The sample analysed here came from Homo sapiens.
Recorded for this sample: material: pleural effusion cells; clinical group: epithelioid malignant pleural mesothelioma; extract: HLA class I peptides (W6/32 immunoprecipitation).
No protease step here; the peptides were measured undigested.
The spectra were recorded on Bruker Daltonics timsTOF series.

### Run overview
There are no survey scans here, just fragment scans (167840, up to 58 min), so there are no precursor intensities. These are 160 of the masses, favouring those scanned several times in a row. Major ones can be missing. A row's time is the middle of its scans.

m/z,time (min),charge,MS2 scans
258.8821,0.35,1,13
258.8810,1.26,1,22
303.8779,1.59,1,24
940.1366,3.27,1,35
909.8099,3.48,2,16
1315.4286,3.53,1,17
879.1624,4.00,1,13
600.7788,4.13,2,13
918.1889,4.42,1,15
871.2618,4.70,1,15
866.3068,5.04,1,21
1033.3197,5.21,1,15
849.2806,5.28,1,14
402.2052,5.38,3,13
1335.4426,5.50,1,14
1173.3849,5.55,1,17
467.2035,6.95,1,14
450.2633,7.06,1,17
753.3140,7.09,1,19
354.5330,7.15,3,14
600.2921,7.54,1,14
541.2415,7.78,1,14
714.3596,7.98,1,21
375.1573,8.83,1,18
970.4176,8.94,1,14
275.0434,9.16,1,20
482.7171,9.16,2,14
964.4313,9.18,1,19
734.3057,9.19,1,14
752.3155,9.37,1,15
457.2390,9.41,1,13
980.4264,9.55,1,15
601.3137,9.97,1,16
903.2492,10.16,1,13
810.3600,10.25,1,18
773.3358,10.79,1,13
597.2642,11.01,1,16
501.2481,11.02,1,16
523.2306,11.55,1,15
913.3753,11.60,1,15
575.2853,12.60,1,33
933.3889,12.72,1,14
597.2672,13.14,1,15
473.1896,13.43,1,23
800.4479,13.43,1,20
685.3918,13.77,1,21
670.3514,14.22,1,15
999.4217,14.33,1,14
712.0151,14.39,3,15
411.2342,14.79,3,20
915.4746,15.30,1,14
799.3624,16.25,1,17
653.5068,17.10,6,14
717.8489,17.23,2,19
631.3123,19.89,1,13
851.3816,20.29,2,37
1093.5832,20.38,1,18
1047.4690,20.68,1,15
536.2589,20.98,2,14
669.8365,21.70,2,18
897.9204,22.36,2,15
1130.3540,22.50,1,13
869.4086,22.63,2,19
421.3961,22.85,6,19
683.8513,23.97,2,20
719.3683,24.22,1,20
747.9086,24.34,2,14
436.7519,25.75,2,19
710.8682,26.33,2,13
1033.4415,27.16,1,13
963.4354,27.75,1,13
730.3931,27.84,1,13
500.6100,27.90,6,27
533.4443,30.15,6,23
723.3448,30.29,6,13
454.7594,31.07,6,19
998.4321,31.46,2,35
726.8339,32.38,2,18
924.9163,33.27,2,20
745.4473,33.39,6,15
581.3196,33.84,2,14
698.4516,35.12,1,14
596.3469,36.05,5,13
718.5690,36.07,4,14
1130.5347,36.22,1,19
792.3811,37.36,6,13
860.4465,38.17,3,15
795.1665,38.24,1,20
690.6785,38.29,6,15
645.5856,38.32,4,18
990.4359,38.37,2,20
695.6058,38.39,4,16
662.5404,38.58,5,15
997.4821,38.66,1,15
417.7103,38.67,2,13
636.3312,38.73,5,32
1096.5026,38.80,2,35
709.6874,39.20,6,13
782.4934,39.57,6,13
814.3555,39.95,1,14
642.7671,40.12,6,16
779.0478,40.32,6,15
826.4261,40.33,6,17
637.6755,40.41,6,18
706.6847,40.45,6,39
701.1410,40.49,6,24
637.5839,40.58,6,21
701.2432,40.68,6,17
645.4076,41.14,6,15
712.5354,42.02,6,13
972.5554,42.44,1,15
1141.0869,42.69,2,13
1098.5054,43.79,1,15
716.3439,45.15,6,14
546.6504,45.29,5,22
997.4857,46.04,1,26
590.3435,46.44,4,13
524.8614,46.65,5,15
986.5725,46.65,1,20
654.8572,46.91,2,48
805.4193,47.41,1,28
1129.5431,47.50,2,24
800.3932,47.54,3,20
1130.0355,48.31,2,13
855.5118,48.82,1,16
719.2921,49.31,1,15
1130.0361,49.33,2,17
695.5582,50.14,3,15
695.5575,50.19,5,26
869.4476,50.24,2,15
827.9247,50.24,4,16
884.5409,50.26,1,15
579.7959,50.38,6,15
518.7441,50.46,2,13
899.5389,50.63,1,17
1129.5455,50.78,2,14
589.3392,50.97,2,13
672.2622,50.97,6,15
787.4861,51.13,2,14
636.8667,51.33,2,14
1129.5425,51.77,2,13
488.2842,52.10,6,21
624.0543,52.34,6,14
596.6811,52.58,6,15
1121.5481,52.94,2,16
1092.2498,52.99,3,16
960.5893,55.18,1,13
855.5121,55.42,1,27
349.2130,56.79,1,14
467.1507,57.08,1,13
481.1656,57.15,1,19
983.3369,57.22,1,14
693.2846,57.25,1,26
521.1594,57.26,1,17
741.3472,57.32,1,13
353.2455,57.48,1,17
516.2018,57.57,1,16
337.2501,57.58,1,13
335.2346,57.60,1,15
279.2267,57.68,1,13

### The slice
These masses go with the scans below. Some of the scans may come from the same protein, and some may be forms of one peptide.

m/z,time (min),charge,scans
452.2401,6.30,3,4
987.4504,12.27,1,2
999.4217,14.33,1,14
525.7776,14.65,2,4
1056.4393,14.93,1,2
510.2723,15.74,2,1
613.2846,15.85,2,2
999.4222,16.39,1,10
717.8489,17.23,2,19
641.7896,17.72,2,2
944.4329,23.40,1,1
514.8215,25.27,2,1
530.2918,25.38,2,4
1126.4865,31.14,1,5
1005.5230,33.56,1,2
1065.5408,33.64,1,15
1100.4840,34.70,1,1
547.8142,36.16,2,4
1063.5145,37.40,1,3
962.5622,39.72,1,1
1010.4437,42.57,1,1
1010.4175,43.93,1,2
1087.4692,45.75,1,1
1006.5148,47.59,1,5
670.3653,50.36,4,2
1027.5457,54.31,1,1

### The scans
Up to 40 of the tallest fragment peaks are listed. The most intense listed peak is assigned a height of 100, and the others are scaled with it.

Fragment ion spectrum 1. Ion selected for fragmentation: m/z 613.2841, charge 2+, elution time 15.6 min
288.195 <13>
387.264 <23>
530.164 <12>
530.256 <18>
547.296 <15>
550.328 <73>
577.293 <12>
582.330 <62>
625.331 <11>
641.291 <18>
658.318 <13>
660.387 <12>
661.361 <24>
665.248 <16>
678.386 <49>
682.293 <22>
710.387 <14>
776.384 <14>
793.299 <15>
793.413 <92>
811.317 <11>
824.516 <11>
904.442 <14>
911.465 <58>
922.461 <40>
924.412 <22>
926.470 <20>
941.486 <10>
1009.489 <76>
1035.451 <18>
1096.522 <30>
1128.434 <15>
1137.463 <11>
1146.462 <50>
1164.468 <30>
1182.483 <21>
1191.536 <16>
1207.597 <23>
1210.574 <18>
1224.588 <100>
Peptide call: ESSEDQYVLR (confidence 99%)
From: Store-operated calcium entry-associated regulatory factor (SARAF, Q96BY9)
Annotated peaks: 288.195: y2 | 387.264: y3 | 530.164: b5-H2O | 550.328: y4 | 661.361: y5-NH3 | 678.386: y5 | 776.384: y6-NH3 | 793.413: y6 | 904.442: y7-H2O | 922.461: y7 | 1009.489: y8 | 1096.522: y9

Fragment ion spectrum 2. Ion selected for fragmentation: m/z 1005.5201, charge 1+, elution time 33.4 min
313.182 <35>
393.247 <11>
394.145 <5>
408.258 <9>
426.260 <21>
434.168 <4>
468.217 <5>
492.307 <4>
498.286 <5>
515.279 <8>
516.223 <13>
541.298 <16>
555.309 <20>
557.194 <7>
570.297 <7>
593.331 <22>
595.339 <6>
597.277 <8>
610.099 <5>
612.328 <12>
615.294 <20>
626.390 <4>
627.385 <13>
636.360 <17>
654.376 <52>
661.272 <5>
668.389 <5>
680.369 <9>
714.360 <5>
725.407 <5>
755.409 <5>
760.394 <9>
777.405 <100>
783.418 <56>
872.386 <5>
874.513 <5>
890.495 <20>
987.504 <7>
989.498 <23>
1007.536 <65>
Peptide call: DLPSKLEGF (confidence 99%)
From: Allograft inflammatory factor 1 (AIF1, P55008)
Annotated peaks: 313.182: internal PSK | 541.298: b5 | 555.309: internal PSKLE | 593.331: y5 | 612.328: internal PSKLEG | 626.390: a6 | 636.360: b6-H2O | 654.376: b6 | 680.369: y6 | 760.394: y7-NH3 | 777.405: y7 | 783.418: b7 | 890.495: y8 | 987.504: prec-H2O

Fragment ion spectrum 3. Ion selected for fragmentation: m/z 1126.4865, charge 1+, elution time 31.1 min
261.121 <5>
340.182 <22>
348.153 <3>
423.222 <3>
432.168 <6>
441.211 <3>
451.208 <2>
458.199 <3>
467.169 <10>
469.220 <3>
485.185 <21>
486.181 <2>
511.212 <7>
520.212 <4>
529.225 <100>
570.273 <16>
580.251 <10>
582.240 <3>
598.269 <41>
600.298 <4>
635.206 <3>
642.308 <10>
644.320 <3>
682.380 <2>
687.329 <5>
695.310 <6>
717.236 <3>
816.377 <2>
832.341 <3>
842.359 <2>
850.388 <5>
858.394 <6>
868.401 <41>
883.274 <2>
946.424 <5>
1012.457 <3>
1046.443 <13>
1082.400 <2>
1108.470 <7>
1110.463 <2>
Peptide call: EEPEIPYSY (confidence 99%)
From: Zinc finger protein Aiolos (IKZF3, Q9UKT9)
Annotated peaks: 261.121: internal PY | 340.182: internal PEI | 348.153: internal PYS | 432.168: y3 | 467.169: b4-H2O | 469.220: internal EPEI | 485.185: b4 | 486.181: b4 M+1 | 511.212: y4-H2O | 529.225: y4 | 570.273: a5 | 580.251: b5-H2O | 598.269: b5 | 600.298: internal PEIPY | 642.308: y5 | 687.329: internal PEIPYS | 695.310: b6 | 850.388: y7-H2O | 858.394: b7 | 868.401: y7 | 1108.470: prec-H2O

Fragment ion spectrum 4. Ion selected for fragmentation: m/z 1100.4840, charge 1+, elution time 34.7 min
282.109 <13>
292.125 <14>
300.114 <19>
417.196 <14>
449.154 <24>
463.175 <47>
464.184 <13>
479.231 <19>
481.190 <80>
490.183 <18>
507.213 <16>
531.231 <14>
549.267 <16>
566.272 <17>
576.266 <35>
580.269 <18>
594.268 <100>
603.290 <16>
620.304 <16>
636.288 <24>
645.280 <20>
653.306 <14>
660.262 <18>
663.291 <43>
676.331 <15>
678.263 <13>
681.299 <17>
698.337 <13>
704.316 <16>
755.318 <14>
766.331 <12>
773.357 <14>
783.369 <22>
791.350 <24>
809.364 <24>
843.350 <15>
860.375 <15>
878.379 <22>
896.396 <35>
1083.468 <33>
Peptide call: DTTYLSQSW (confidence 99%)
From: Small subunit processome component 20 homolog (UTP20, O75691)
Annotated peaks: 292.125: y2 | 463.175: b4-H2O | 464.184: b4-H2O M+1 | 481.190: b4 | 490.183: y4-NH3 | 507.213: y4 | 566.272: a5 | 576.266: b5-H2O | 594.268: b5 | 603.290: y5-NH3 | 620.304: y5 | 653.306: a6 | 663.291: b6-H2O | 681.299: b6 | 766.331: y6-NH3 | 783.369: y6 | 791.350: b7-H2O | 809.364: b7 | 878.379: b8-H2O | 896.396: b8 | 1083.468: prec-NH3

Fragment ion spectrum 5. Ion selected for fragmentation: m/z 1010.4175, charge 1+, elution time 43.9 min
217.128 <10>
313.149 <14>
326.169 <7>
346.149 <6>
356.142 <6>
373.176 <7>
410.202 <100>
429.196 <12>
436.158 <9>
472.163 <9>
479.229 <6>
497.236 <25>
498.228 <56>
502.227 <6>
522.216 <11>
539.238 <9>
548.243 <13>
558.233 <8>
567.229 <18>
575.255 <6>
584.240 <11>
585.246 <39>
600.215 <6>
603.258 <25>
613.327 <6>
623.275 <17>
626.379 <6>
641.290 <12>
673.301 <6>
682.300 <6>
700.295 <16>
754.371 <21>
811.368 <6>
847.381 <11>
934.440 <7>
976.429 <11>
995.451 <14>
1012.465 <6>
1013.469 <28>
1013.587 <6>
Peptide call: EEGVSTPEY (confidence 80%); YFYEYEP (confidence 5%); none of these (confidence 15%)
Different peptides fit this precursor.
From: Regulating synaptic membrane exocytosis protein 1 (RIMS1, Q86UR5), if the peptide is right
Annotated peaks, taking the likeliest candidate: 502.227: b5 | 585.246: b6-H2O | 603.258: b6 | 682.300: b7-H2O | 700.295: b7 | 811.368: b8-H2O

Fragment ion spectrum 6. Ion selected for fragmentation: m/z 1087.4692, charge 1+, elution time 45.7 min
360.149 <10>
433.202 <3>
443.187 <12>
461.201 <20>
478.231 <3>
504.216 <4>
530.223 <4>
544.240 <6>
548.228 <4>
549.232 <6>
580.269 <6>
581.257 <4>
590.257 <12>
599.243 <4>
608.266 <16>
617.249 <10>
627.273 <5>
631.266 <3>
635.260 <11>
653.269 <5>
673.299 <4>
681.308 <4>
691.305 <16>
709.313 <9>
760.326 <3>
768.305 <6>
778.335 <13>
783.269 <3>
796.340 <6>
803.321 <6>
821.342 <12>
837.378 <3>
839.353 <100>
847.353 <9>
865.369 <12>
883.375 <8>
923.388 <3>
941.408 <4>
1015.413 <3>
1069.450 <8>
Peptide call: FTPDFTSSW (confidence 99%)
From: Transmembrane protein 131-like (TMEM131L, A2VDJ0)
Annotated peaks: 360.149: internal PDF | 433.202: a4 | 443.187: b4-H2O | 461.201: b4 | 548.228: internal PDFTS | 580.269: a5 | 590.257: b5-H2O | 608.266: b5 | 627.273: y5 | 635.260: internal PDFTSS | 691.305: b6-H2O | 709.313: b6 | 778.335: b7-H2O | 796.340: b7 | 821.342: y7-H2O | 839.353: y7 | 865.369: b8-H2O | 883.375: b8 | 1069.450: prec-H2O

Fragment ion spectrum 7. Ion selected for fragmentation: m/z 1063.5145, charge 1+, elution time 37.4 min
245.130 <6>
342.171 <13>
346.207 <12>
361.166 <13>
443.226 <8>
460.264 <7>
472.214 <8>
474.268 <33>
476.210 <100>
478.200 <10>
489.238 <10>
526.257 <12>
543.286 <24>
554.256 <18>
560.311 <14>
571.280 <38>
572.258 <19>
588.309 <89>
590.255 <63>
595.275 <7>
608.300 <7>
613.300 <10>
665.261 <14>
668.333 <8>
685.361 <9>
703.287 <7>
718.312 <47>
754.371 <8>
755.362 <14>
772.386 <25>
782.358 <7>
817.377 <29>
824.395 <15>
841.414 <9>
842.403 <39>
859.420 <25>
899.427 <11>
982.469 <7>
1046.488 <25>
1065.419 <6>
Peptide call: FVVQNPSSW (confidence 99%)
From: Transmembrane protein 131-like (TMEM131L, A2VDJ0)
Annotated peaks: 342.171: internal VQN | 346.207: b3 | 474.268: b4 | 476.210: y4 | 560.311: a5 | 571.280: b5-NH3 | 588.309: b5 | 590.255: y5 | 668.333: b6-NH3 | 685.361: b6 | 718.312: y6 | 754.371: b7-H2O | 755.362: b7-NH3 | 772.386: b7 | 817.377: y7 | 841.414: b8-H2O | 842.403: b8-NH3 | 859.420: b8 | 899.427: y8-NH3 | 1046.488: prec-NH3

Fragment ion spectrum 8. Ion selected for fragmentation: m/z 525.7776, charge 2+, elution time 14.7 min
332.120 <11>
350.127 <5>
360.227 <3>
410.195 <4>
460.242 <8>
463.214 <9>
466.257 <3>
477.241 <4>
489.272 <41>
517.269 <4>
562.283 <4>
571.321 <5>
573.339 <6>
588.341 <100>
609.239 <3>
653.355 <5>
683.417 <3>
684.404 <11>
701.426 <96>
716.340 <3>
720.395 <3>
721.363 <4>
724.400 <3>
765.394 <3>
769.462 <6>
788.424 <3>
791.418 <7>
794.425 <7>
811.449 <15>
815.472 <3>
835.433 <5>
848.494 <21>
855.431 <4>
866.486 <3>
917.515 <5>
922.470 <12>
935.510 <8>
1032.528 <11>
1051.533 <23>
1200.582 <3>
Peptide call: DSFLVERGK (confidence 99%)
From: Extracellular sulfatase Sulf-2 (SULF2, Q8IWU5)
Annotated peaks: 332.120: b3-H2O | 350.127: b3 | 360.227: y3 | 463.214: b4 | 489.272: y4 | 517.269: prec-NH3++ | 562.283: b5 | 571.321: y5-NH3 | 588.341: y5 | 683.417: y6-H2O | 684.404: y6-NH3 | 701.426: y6 | 848.494: y7 | 917.515: y8-H2O | 935.510: y8

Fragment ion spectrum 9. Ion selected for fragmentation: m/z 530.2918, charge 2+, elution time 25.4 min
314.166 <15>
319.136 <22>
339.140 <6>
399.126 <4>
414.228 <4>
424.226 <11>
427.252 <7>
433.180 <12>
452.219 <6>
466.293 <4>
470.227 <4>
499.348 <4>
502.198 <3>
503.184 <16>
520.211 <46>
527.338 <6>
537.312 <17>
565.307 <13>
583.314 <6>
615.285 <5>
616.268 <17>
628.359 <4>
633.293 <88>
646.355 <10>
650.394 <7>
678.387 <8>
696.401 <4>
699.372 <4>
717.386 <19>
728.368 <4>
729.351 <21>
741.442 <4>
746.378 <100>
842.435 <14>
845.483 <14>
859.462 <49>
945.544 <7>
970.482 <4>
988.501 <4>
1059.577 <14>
Peptide call: DVKALTLHY (confidence 90%)
From: Store-operated calcium entry-associated regulatory factor (SARAF, Q96BY9)
Annotated peaks: 319.136: y2 | 414.228: b4 | 628.359: b6 | 646.355: y5 | 699.372: y6-H2O | 717.386: y6 | 741.442: b7 | 845.483: y7 | 1059.577: prec
Likely interfering peptide: SLLILGSGHY, charge 2, m/z 530.30; its peaks: 520.211: y5 | 633.293: y6 | 746.378: y7 | 859.462: y8

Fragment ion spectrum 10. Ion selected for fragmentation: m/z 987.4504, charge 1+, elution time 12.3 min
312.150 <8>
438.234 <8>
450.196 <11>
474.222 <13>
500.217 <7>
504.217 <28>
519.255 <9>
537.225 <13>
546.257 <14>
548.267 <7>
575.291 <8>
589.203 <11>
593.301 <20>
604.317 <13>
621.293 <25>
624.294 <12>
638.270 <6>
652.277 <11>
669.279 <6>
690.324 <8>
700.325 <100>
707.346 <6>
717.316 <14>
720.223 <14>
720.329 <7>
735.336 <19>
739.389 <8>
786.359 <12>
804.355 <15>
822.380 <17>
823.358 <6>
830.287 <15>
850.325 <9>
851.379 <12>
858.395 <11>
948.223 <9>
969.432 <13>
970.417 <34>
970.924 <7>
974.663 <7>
Peptide call: ESAPVHNSF (confidence 99%)
From: Transmembrane protein 131-like (TMEM131L, A2VDJ0)
Annotated peaks: 504.217: y4 | 593.301: a6 | 621.293: b6 | 700.325: y6 | 707.346: a7 | 717.316: b7-H2O | 735.336: b7 | 804.355: b8-H2O | 822.380: b8 | 858.395: y8 | 969.432: prec-H2O | 970.417: prec-NH3

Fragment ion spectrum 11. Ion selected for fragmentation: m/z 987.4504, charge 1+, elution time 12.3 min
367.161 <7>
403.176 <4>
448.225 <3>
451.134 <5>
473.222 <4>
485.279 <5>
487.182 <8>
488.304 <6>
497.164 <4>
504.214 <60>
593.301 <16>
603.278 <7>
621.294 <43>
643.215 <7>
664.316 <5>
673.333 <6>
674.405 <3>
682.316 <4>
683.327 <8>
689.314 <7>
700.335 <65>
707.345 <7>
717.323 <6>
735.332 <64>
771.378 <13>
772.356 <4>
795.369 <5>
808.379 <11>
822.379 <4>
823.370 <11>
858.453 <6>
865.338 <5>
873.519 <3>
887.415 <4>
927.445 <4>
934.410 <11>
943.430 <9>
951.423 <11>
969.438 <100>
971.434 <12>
The same precursor as scan 10 and at about the same time. Shared peaks include that scan's b6, b7, b8, y4 and y6.
Peptide call: ESAPVHNSF (confidence 99%)
From: Transmembrane protein 131-like (TMEM131L, A2VDJ0)
Annotated peaks: 367.161: y3 | 448.225: internal PVHN | 487.182: y4-NH3 | 504.214: y4 | 593.301: a6 | 603.278: y5 | 621.294: b6 | 682.316: y6-H2O | 683.327: y6-NH3 | 700.335: y6 | 707.345: a7 | 717.323: b7-H2O | 735.332: b7 | 771.378: y7 | 822.379: b8 | 969.438: prec-H2O

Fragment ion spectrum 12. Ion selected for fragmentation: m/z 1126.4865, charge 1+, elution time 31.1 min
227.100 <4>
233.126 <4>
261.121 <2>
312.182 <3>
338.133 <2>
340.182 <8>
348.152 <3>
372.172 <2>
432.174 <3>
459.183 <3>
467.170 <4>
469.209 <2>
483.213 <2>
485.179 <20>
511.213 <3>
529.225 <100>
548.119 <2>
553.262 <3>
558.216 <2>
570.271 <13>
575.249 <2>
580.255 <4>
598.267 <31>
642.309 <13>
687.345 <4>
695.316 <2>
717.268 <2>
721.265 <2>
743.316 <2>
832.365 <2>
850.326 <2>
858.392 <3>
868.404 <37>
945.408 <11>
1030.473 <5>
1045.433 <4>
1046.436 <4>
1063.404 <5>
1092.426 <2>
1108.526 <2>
The same precursor as scan 3 and at about the same time. The peaks in common include scan 3's b4, b5, b6, b7, y3, y4, y5 and y7.
Peptide call: EEPEIPYSY (confidence 99%)
From: Zinc finger protein Aiolos (IKZF3, Q9UKT9)
Annotated peaks: 227.100: internal EP | 233.126: internal PY-CO | 261.121: internal PY | 340.182: internal PEI | 348.152: internal PYS | 432.174: y3 | 467.170: b4-H2O | 485.179: b4 | 511.213: y4-H2O | 529.225: y4 | 570.271: a5 | 580.255: b5-H2O | 598.267: b5 | 642.309: y5 | 695.316: b6 | 858.392: b7 | 868.404: y7 | 945.408: b8

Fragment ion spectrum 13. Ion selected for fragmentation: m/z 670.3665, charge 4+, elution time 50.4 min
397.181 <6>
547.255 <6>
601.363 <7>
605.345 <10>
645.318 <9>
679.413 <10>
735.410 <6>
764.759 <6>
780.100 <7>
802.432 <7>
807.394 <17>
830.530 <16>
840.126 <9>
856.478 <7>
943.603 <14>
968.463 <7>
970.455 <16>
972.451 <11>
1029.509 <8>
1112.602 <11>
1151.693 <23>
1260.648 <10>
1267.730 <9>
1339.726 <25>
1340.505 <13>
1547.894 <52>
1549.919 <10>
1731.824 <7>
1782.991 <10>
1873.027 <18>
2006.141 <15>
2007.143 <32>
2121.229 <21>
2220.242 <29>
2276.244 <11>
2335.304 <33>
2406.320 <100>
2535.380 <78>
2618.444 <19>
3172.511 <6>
Peptide call: [+42.0106]-TEADVNPKAYPLADAHLTKKLLDL (confidence 90%)
From: NHP2-like protein 1 (SNU13, P55769)
Annotated peaks: 830.530: y7 | 943.603: y8 | 968.463: b9 | 1151.693: y10 | 1339.726: prec++ | 1547.894: y14 | 2007.143: y18 | 2121.229: y19 | 2220.242: y20 | 2335.304: y21 | 2406.320: y22 | 2535.380: y23

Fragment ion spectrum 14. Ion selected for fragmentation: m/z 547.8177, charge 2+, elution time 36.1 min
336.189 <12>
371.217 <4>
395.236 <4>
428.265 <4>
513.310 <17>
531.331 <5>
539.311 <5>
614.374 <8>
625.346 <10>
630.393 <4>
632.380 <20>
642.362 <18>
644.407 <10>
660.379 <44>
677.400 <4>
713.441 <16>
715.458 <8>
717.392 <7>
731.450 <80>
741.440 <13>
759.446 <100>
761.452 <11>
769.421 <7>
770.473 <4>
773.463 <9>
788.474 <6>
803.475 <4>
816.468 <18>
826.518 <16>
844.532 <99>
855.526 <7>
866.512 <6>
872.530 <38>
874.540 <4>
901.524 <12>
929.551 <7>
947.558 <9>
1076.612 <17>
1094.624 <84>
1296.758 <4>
Peptide call: EVRKFVIGF (confidence 99%)
From: Symplekin (SYMPK, Q92797)
Annotated peaks: 336.189: y3 | 371.217: b6-H2O++ | 513.310: b4 | 531.331: internal VRKF | 632.380: a5 | 642.362: b5-H2O | 660.379: b5 | 731.450: a6 | 741.440: b6-H2O | 759.446: b6 | 844.532: a7 | 866.512: y7 | 872.530: b7 | 929.551: b8 | 1094.624: prec

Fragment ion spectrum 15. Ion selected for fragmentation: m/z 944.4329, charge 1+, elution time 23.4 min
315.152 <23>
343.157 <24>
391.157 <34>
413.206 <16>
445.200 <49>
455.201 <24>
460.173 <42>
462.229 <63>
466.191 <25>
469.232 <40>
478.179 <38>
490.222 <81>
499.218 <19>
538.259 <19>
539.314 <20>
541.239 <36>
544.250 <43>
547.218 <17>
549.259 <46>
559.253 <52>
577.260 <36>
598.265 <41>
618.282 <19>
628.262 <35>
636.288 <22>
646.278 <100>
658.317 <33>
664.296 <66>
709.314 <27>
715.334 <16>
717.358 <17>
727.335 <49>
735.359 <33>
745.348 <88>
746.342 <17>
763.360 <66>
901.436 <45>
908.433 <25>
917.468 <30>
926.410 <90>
Peptide call: FEGGVSSVY (confidence 99%)
From: F-actin-capping protein subunit beta (CAPZB, P47756)
Annotated peaks: 343.157: internal EGGV | 391.157: b4 | 455.201: y4 | 462.229: a5 | 490.222: b5 | 549.259: a6 | 559.253: b6-H2O | 577.260: b6 | 636.288: a7 | 646.278: b7-H2O | 664.296: b7 | 735.359: a8 | 745.348: b8-H2O | 746.342: b8-H2O M+1 | 763.360: b8 | 926.410: prec-H2O

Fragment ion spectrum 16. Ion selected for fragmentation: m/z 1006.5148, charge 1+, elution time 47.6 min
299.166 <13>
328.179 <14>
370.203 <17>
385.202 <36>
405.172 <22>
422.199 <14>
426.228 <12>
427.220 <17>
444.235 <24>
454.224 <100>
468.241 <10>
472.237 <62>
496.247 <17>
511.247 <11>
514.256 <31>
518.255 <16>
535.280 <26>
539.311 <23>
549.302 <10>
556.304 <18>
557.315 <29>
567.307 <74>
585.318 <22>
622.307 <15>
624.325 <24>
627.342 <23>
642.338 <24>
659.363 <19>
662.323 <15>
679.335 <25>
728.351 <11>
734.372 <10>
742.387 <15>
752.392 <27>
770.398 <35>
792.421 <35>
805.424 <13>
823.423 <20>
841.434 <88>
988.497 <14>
Peptide call: DVIGSIGQAF (confidence 99%)
From: SHC-transforming protein 3 (SHC3, Q92529)
Annotated peaks: 299.166: internal IGQ | 328.179: b3 | 370.203: internal IGQA | 385.202: b4 | 422.199: y4 | 444.235: a5 | 454.224: b5-H2O | 472.237: b5 | 518.255: y5-NH3 | 535.280: y5 | 557.315: a6 | 567.307: b6-H2O | 585.318: b6 | 622.307: y6 | 624.325: b7-H2O | 642.338: b7 | 679.335: y7 | 752.392: b8-H2O | 770.398: b8 | 792.421: y8 | 823.423: b9-H2O | 841.434: b9 | 988.497: prec-H2O

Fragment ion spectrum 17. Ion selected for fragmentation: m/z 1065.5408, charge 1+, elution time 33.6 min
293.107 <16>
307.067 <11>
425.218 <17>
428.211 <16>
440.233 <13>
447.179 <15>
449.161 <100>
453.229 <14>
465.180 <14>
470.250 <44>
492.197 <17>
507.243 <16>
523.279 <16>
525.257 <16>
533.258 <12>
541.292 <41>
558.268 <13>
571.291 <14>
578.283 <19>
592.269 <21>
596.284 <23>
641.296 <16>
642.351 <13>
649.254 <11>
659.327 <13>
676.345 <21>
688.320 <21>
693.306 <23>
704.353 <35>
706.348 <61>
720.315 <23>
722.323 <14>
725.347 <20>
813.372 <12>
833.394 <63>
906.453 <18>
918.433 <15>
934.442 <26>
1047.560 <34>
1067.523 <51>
Peptide call: EVIQAYETL (confidence 99%)
From: Symplekin (SYMPK, Q92797)
Annotated peaks: 293.107: internal YE | 453.229: b4-NH3 | 470.250: b4 | 492.197: internal QAYE | 507.243: y4-H2O | 523.279: b5-H2O | 541.292: b5 | 596.284: y5 | 704.353: b6 | 833.394: b7 | 906.453: a8 | 934.442: b8

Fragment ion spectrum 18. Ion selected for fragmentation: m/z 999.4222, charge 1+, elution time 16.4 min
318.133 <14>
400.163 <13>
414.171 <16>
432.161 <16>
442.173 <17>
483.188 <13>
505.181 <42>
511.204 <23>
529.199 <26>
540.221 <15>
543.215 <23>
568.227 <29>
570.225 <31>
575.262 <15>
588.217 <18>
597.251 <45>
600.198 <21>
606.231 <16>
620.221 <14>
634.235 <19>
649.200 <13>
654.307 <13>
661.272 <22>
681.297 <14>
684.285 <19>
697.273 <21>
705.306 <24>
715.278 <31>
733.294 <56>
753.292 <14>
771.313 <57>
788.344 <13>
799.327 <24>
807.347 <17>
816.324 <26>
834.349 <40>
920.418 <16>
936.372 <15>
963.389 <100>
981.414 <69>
Peptide call: EVSSGSGETF (confidence 99%)
From: Allograft inflammatory factor 1 (AIF1, P55008)
Annotated peaks: 540.221: y5 | 597.251: y6 | 684.285: y7 | 705.306: a8 | 715.278: b8-H2O | 733.294: b8 | 753.292: y8-H2O | 771.313: y8 | 816.324: b9-H2O | 834.349: b9 | 981.414: prec-H2O

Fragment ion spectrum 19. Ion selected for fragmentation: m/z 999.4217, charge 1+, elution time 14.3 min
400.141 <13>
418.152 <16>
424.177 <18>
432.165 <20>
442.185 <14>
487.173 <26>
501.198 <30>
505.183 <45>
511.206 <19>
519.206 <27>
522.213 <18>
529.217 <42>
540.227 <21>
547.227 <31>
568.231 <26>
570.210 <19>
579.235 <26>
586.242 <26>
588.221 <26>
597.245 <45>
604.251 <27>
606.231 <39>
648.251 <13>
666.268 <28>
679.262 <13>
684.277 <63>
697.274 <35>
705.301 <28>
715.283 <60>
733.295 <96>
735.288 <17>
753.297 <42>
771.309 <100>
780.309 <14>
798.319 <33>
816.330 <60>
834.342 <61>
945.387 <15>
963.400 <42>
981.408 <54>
Same precursor as scan 18, but 2 min earlier. The peaks in common include that scan's b8, b9, y5, y6, y7 and y8.
Peptide call: EVSSGSGETF (confidence 99%)
From: Allograft inflammatory factor 1 (AIF1, P55008)
Annotated peaks: 442.185: b5-H2O | 522.213: y5-H2O | 529.217: b6-H2O | 540.227: y5 | 547.227: b6 | 579.235: y6-H2O | 586.242: b7-H2O | 597.245: y6 | 604.251: b7 | 666.268: y7-H2O | 684.277: y7 | 705.301: a8 | 715.283: b8-H2O | 733.295: b8 | 753.297: y8-H2O | 771.309: y8 | 816.330: b9-H2O | 834.342: b9 | 981.408: prec-H2O

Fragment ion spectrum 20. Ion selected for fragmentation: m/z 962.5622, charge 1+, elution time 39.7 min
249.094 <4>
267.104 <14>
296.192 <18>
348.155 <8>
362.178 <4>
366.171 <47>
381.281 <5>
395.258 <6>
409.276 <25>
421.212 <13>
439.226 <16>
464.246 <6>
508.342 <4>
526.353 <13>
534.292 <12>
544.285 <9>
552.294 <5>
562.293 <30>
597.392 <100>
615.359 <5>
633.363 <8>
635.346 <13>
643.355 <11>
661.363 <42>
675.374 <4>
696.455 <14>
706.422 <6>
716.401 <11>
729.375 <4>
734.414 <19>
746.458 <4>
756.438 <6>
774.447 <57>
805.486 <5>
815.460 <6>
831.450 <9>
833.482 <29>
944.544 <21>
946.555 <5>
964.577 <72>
Peptide call: EHVPVVIGL (confidence 99%)
From: Suppressor of cytokine signaling 6 (SOCS6, O14544)
Annotated peaks: 267.104: b2 | 296.192: internal VPV | 366.171: b3 | 395.258: internal VPVV | 409.276: internal PVVI | 534.292: a5 | 544.285: b5-H2O | 562.293: b5 | 597.392: y6 | 633.363: a6 | 643.355: b6-H2O | 661.363: b6 | 696.455: y7 | 756.438: b7-H2O | 774.447: b7 | 831.450: b8 | 944.544: prec-H2O

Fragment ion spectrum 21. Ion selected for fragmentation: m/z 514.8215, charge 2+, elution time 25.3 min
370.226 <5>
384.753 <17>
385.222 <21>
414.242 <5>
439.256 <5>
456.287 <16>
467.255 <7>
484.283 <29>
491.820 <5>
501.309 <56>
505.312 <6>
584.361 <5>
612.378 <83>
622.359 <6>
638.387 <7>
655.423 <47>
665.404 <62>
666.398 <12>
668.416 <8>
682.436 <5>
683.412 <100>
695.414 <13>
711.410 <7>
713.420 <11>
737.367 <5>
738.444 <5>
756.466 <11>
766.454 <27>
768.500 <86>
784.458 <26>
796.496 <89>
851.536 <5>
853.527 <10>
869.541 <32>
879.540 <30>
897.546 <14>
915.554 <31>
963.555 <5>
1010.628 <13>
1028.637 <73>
Peptide call: LRDVKALTL (confidence 99%)
From: Store-operated calcium entry-associated regulatory factor (SARAF, Q96BY9)
Annotated peaks: 456.287: a4 | 467.255: b4-NH3 | 484.283: b4 | 612.378: b5 | 655.423: a6 | 665.404: b6-H2O | 666.398: b6-H2O M+1 | 683.412: b6 | 768.500: a7 | 796.496: b7 | 869.541: a8 | 879.540: b8-H2O | 897.546: b8 | 915.554: y8 | 1028.637: prec

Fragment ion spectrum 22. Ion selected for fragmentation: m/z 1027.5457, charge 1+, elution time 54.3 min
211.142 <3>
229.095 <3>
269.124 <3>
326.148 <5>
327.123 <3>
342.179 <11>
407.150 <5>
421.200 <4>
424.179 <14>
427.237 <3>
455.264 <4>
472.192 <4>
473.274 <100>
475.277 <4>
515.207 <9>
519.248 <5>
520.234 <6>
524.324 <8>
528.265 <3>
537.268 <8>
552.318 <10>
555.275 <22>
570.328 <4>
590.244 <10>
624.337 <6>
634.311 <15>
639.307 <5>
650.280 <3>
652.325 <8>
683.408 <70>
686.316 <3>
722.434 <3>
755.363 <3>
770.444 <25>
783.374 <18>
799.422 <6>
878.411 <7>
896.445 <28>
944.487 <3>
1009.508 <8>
Peptide call: EQSPLPMLL (confidence 99%)
From: Symplekin (SYMPK, Q92797)
Annotated peaks: 211.142: internal PL | 229.095: internal PM | 342.179: internal LPM | 424.179: b4-H2O | 455.264: y4-H2O | 473.274: y4 | 537.268: b5-H2O | 552.318: internal PLPML | 555.275: b5 | 624.337: a6 | 634.311: b6-H2O | 652.325: b6 | 683.408: y6 | 755.363: a7 | 770.444: y7 | 783.374: b7 | 896.445: b8

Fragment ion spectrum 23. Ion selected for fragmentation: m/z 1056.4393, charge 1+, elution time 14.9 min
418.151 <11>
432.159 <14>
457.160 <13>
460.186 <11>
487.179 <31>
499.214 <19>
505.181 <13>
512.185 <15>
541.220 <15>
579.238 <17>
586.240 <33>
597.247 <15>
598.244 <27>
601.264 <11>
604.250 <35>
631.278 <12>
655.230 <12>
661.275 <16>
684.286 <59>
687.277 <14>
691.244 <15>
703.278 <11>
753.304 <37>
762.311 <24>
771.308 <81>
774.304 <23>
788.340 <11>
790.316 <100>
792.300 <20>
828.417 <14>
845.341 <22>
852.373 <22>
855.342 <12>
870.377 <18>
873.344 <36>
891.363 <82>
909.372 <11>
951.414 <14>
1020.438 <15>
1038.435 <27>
Relative to scan 18, this peptide measures about 57.02 Da heavier. Shared peaks include that scan's y6, y7 and y8. Shifted by that mass: scan 18's b8 to 790.316 (b9 here), b9 to 891.363 (b10 here).
Peptide call: GEVSSGSGETF (confidence 99%)
From: Allograft inflammatory factor 1 (AIF1, P55008)
Annotated peaks: 499.214: b6-H2O | 579.238: y6-H2O | 586.240: b7-H2O | 597.247: y6 | 604.250: b7 | 661.275: b8 | 684.286: y7 | 753.304: y8-H2O | 762.311: a9 | 771.308: y8 | 790.316: b9 | 852.373: y9-H2O | 870.377: y9 | 873.344: b10-H2O | 891.363: b10 | 1038.435: prec-H2O

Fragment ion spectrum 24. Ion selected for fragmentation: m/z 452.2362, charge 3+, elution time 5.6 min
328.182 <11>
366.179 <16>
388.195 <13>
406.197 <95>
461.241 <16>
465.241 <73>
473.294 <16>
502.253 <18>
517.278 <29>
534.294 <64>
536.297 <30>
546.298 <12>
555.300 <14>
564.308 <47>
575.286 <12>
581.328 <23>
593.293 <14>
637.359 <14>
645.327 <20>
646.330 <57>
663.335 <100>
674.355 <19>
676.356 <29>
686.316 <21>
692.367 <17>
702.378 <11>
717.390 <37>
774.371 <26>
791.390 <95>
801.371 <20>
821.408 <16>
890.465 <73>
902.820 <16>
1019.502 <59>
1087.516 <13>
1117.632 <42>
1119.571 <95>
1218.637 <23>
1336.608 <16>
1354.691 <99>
Peptide call: HVVEVQEKSSGR (confidence 99%)
From: F-actin-capping protein subunit beta (CAPZB, P47756)
Annotated peaks: 328.182: internal VVE | 388.195: y4-H2O | 406.197: y4 | 465.241: b4 | 534.294: y5 | 546.298: b5-H2O | 564.308: b5 | 645.327: y6-H2O | 663.335: y6 | 674.355: b6-H2O | 692.367: b6 | 774.371: y7-NH3 | 791.390: y7 | 821.408: b7 | 890.465: y8 | 1019.502: y9 | 1354.691: prec

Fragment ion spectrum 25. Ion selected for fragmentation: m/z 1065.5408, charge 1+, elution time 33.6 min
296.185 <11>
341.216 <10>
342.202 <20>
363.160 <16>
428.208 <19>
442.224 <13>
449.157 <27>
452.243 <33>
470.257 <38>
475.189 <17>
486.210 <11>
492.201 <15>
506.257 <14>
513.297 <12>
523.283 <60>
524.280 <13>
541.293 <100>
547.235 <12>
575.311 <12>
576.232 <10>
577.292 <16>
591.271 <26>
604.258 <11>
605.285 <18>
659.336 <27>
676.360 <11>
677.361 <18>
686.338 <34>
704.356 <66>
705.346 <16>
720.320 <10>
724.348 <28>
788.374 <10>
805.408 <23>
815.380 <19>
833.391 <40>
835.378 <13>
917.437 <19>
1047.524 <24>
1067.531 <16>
Same precursor as scan 17 and at about the same time. The peaks in common include that scan's b4, b5, b6 and b7.
Peptide call: EVIQAYETL (confidence 99%)
From: Symplekin (SYMPK, Q92797)
Annotated peaks: 341.216: internal VIQ | 342.202: b3 | 363.160: internal QAY | 452.243: b4-H2O | 470.257: b4 | 492.201: internal QAYE | 513.297: a5 | 523.283: b5-H2O | 524.280: b5-H2O M+1 | 541.293: b5 | 676.360: a6 | 686.338: b6-H2O | 704.356: b6 | 724.348: y6 | 805.408: a7 | 815.380: b7-H2O | 833.391: b7 | 1047.524: prec-H2O

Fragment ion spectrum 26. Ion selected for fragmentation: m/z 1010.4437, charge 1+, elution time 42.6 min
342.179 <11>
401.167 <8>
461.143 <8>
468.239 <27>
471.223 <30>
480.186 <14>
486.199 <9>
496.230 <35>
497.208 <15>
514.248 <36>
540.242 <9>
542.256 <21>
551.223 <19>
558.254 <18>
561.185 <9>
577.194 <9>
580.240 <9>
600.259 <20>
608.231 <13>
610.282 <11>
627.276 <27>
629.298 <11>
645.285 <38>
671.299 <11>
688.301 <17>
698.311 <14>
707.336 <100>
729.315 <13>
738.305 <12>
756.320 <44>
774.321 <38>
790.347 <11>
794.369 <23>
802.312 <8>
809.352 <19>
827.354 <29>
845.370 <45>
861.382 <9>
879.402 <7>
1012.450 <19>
Peptide call: ESSPIMEAF (confidence 99%)
From: Unconventional myosin-X (MYO10, Q9HD67)
Annotated peaks: 342.179: internal PIM | 401.167: b4 | 471.223: internal PIME | 496.230: b5-H2O | 497.208: y4 | 514.248: b5 | 542.256: internal PIMEA | 610.282: y5 | 627.276: b6-H2O | 645.285: b6 | 707.336: y6 | 756.320: b7-H2O | 774.321: b7 | 794.369: y7 | 827.354: b8-H2O | 845.370: b8

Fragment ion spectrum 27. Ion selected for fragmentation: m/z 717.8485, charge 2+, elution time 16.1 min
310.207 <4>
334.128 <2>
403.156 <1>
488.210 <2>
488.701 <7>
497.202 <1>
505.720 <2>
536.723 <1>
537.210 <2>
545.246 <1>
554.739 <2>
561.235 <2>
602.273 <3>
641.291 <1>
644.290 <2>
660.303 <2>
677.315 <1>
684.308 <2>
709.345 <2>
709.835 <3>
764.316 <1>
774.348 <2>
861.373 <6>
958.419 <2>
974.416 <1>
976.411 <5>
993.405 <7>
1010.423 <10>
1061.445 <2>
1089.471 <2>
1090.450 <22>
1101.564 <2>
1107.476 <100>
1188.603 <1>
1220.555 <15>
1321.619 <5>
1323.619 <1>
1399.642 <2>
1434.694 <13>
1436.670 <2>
Peptide call: unassigned

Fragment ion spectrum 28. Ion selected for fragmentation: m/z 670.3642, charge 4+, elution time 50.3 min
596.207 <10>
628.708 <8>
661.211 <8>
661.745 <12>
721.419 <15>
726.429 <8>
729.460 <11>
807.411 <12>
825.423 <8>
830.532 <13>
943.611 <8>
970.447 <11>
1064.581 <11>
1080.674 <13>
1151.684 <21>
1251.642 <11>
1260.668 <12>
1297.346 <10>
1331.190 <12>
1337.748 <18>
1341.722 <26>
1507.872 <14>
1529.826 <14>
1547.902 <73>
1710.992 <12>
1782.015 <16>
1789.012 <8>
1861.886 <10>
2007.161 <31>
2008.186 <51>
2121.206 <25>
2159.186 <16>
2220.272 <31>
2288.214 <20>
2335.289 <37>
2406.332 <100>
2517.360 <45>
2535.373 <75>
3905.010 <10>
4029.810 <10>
Same precursor as scan 13 and at about the same time. The peaks in common include scan 13's y8, y14, y18, y19, y20, y21, y22 and y23.
Peptide call: [+42.0106]-TEADVNPKAYPLADAHLTKKLLDL (confidence 95%)
From: NHP2-like protein 1 (SNU13, P55769)
Annotated peaks: 830.532: y7 | 943.611: y8 | 1080.674: y9 | 1547.902: y14 | 1710.992: y15 | 1782.015: y16 | 2007.161: y18 | 2008.186: y18 M+1 | 2121.206: y19 | 2220.272: y20 | 2335.289: y21 | 2406.332: y22 | 2517.360: y23-H2O | 2535.373: y23

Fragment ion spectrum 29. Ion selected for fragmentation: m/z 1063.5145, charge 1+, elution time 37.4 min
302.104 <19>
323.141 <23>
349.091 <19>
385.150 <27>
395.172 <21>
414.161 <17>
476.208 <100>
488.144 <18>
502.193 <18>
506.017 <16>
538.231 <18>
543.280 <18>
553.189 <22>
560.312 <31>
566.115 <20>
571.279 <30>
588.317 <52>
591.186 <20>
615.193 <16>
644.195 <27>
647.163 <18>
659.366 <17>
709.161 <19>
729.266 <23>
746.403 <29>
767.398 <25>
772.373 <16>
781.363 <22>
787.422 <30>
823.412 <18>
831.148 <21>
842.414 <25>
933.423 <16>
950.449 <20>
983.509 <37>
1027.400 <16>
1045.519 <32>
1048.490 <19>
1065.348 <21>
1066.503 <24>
Same precursor as scan 7 and at about the same time. Shared peaks include that scan's b5, b7 and y4.
Peptide call: FVVQNPSSW (confidence 90%)
From: Transmembrane protein 131-like (TMEM131L, A2VDJ0)
Annotated peaks: 476.208: y4 | 560.312: a5 | 571.279: b5-NH3 | 588.317: b5 | 772.373: b7 | 842.414: b8-NH3 | 1045.519: prec-H2O

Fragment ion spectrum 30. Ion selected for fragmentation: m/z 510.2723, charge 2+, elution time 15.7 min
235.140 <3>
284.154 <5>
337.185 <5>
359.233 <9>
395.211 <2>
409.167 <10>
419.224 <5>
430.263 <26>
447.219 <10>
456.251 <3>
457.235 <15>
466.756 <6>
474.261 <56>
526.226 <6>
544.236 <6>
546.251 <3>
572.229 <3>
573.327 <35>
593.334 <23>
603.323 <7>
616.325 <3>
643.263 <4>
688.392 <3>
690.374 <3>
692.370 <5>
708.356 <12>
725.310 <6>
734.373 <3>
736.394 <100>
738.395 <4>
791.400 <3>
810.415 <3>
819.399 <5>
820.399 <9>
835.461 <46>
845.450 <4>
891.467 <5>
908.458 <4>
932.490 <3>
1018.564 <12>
Peptide call: SPVYVPTTR (confidence 99%)
From: Transcription factor GATA-6 (GATA6, Q92908)
Annotated peaks: 284.154: b3 | 419.224: a4 | 447.219: b4 | 456.251: y4-H2O | 457.235: y4-NH3 | 466.756: y8++ | 474.261: y4 | 573.327: y5 | 736.394: y6 | 835.461: y7 | 845.450: b8 | 932.490: y8

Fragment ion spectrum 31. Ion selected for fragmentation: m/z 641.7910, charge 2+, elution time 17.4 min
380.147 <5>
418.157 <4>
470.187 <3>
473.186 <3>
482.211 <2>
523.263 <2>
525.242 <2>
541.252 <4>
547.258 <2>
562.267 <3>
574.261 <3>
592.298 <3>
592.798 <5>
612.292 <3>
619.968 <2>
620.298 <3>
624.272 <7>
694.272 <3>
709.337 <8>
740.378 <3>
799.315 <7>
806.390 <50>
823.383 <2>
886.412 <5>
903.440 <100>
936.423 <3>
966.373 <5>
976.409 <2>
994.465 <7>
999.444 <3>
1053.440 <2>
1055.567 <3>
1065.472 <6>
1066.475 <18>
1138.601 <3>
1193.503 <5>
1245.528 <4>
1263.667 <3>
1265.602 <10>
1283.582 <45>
Peptide call: SEYPPFSHRY (confidence 99%)
From: Store-operated calcium entry-associated regulatory factor (SARAF, Q96BY9)
Annotated peaks: 380.147: b3 | 525.242: y8-NH3++ | 562.267: y4 | 574.261: b5 | 709.337: y5 | 806.390: y6 | 886.412: y7-NH3 | 903.440: y7 | 1066.475: y8

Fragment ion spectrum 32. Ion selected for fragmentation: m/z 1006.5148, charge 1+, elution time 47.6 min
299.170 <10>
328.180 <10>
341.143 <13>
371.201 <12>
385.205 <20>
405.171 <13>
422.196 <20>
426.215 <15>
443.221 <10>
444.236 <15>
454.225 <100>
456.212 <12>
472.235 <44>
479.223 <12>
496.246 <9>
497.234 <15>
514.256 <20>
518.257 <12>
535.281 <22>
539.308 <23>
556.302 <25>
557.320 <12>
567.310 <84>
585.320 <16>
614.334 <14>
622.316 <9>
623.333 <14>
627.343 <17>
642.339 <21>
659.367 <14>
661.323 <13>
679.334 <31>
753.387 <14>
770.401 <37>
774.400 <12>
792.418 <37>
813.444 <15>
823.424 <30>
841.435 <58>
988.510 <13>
The same precursor as scan 16 and at about the same time. Recurring here: that scan's b7, b8, b9, y4, y5, y6, y7 and y8.
Peptide call: DVIGSIGQAF (confidence 99%)
From: SHC-transforming protein 3 (SHC3, Q92529)
Annotated peaks: 299.170: internal IGQ | 328.180: b3 | 385.205: b4 | 422.196: y4 | 444.236: a5 | 454.225: b5-H2O | 472.235: b5 | 518.257: y5-NH3 | 535.281: y5 | 557.320: a6 | 567.310: b6-H2O | 585.320: b6 | 622.316: y6 | 642.339: b7 | 661.323: y7-H2O | 679.334: y7 | 770.401: b8 | 774.400: y8-H2O | 792.418: y8 | 813.444: a9 | 823.424: b9-H2O | 841.435: b9 | 988.510: prec-H2O

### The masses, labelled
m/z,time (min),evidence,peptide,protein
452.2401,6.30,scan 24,HVVEVQEKSSGR,CAPZB
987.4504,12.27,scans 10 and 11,ESAPVHNSF,TMEM131L
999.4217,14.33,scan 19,EVSSGSGETF,AIF1
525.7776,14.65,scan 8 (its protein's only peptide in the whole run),DSFLVERGK,SULF2 (rests on one peptide)
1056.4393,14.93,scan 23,GEVSSGSGETF,AIF1
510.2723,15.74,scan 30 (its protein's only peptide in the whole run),SPVYVPTTR,GATA6 (rests on one peptide)
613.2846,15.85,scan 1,ESSEDQYVLR,SARAF
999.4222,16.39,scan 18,EVSSGSGETF,AIF1
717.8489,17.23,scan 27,not assigned,-
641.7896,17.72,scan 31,SEYPPFSHRY,SARAF
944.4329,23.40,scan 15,FEGGVSSVY,CAPZB
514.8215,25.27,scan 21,LRDVKALTL,SARAF
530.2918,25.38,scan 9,DVKALTLHY,SARAF
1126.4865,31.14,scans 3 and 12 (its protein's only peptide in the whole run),EEPEIPYSY,IKZF3 (rests on one peptide)
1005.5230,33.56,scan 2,DLPSKLEGF,AIF1
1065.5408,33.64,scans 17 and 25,EVIQAYETL,SYMPK
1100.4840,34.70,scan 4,DTTYLSQSW,UTP20
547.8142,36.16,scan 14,EVRKFVIGF,SYMPK
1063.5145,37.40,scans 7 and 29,FVVQNPSSW,TMEM131L
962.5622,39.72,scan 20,EHVPVVIGL,SOCS6
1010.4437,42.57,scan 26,ESSPIMEAF,MYO10
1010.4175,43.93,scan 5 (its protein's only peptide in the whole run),EEGVSTPEY (uncertain),"RIMS1, if the peptide is right (rests on one peptide)"
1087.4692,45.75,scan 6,FTPDFTSSW,TMEM131L
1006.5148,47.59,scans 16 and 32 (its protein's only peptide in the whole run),DVIGSIGQAF,SHC3 (rests on one peptide)
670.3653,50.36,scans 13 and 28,[+42.0106]-TEADVNPKAYPLADAHLTKKLLDL,SNU13
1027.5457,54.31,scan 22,EQSPLPMLL,SYMPK

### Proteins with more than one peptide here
- Scans 1, 9, 21 and 31: 4 peptides of Store-operated calcium entry-associated regulatory factor (SARAF, Q96BY9). These scans cover residues 39-49, 118-127 and 205-214 of its 339 residues.
- Scans 2, 18, 19 and 23: 3 peptides of Allograft inflammatory factor 1 (AIF1, P55008). These scans cover residues 42-50 and 91-101 of its 147 residues.
- Scans 6, 7, 10, 11 and 29: 3 peptides of Transmembrane protein 131-like (TMEM131L, A2VDJ0). These scans cover residues 607-615, 818-826 and 1435-1443 of its 1609 residues.
- Scans 14, 17, 22 and 25: 3 peptides of Symplekin (SYMPK, Q92797). These scans cover residues 87-95, 273-281 and 990-998 of its 1274 residues.
- Scans 15 and 24: 2 peptides of F-actin-capping protein subunit beta (CAPZB, P47756). These scans cover residues 112-120 and 152-163 of its 272 residues.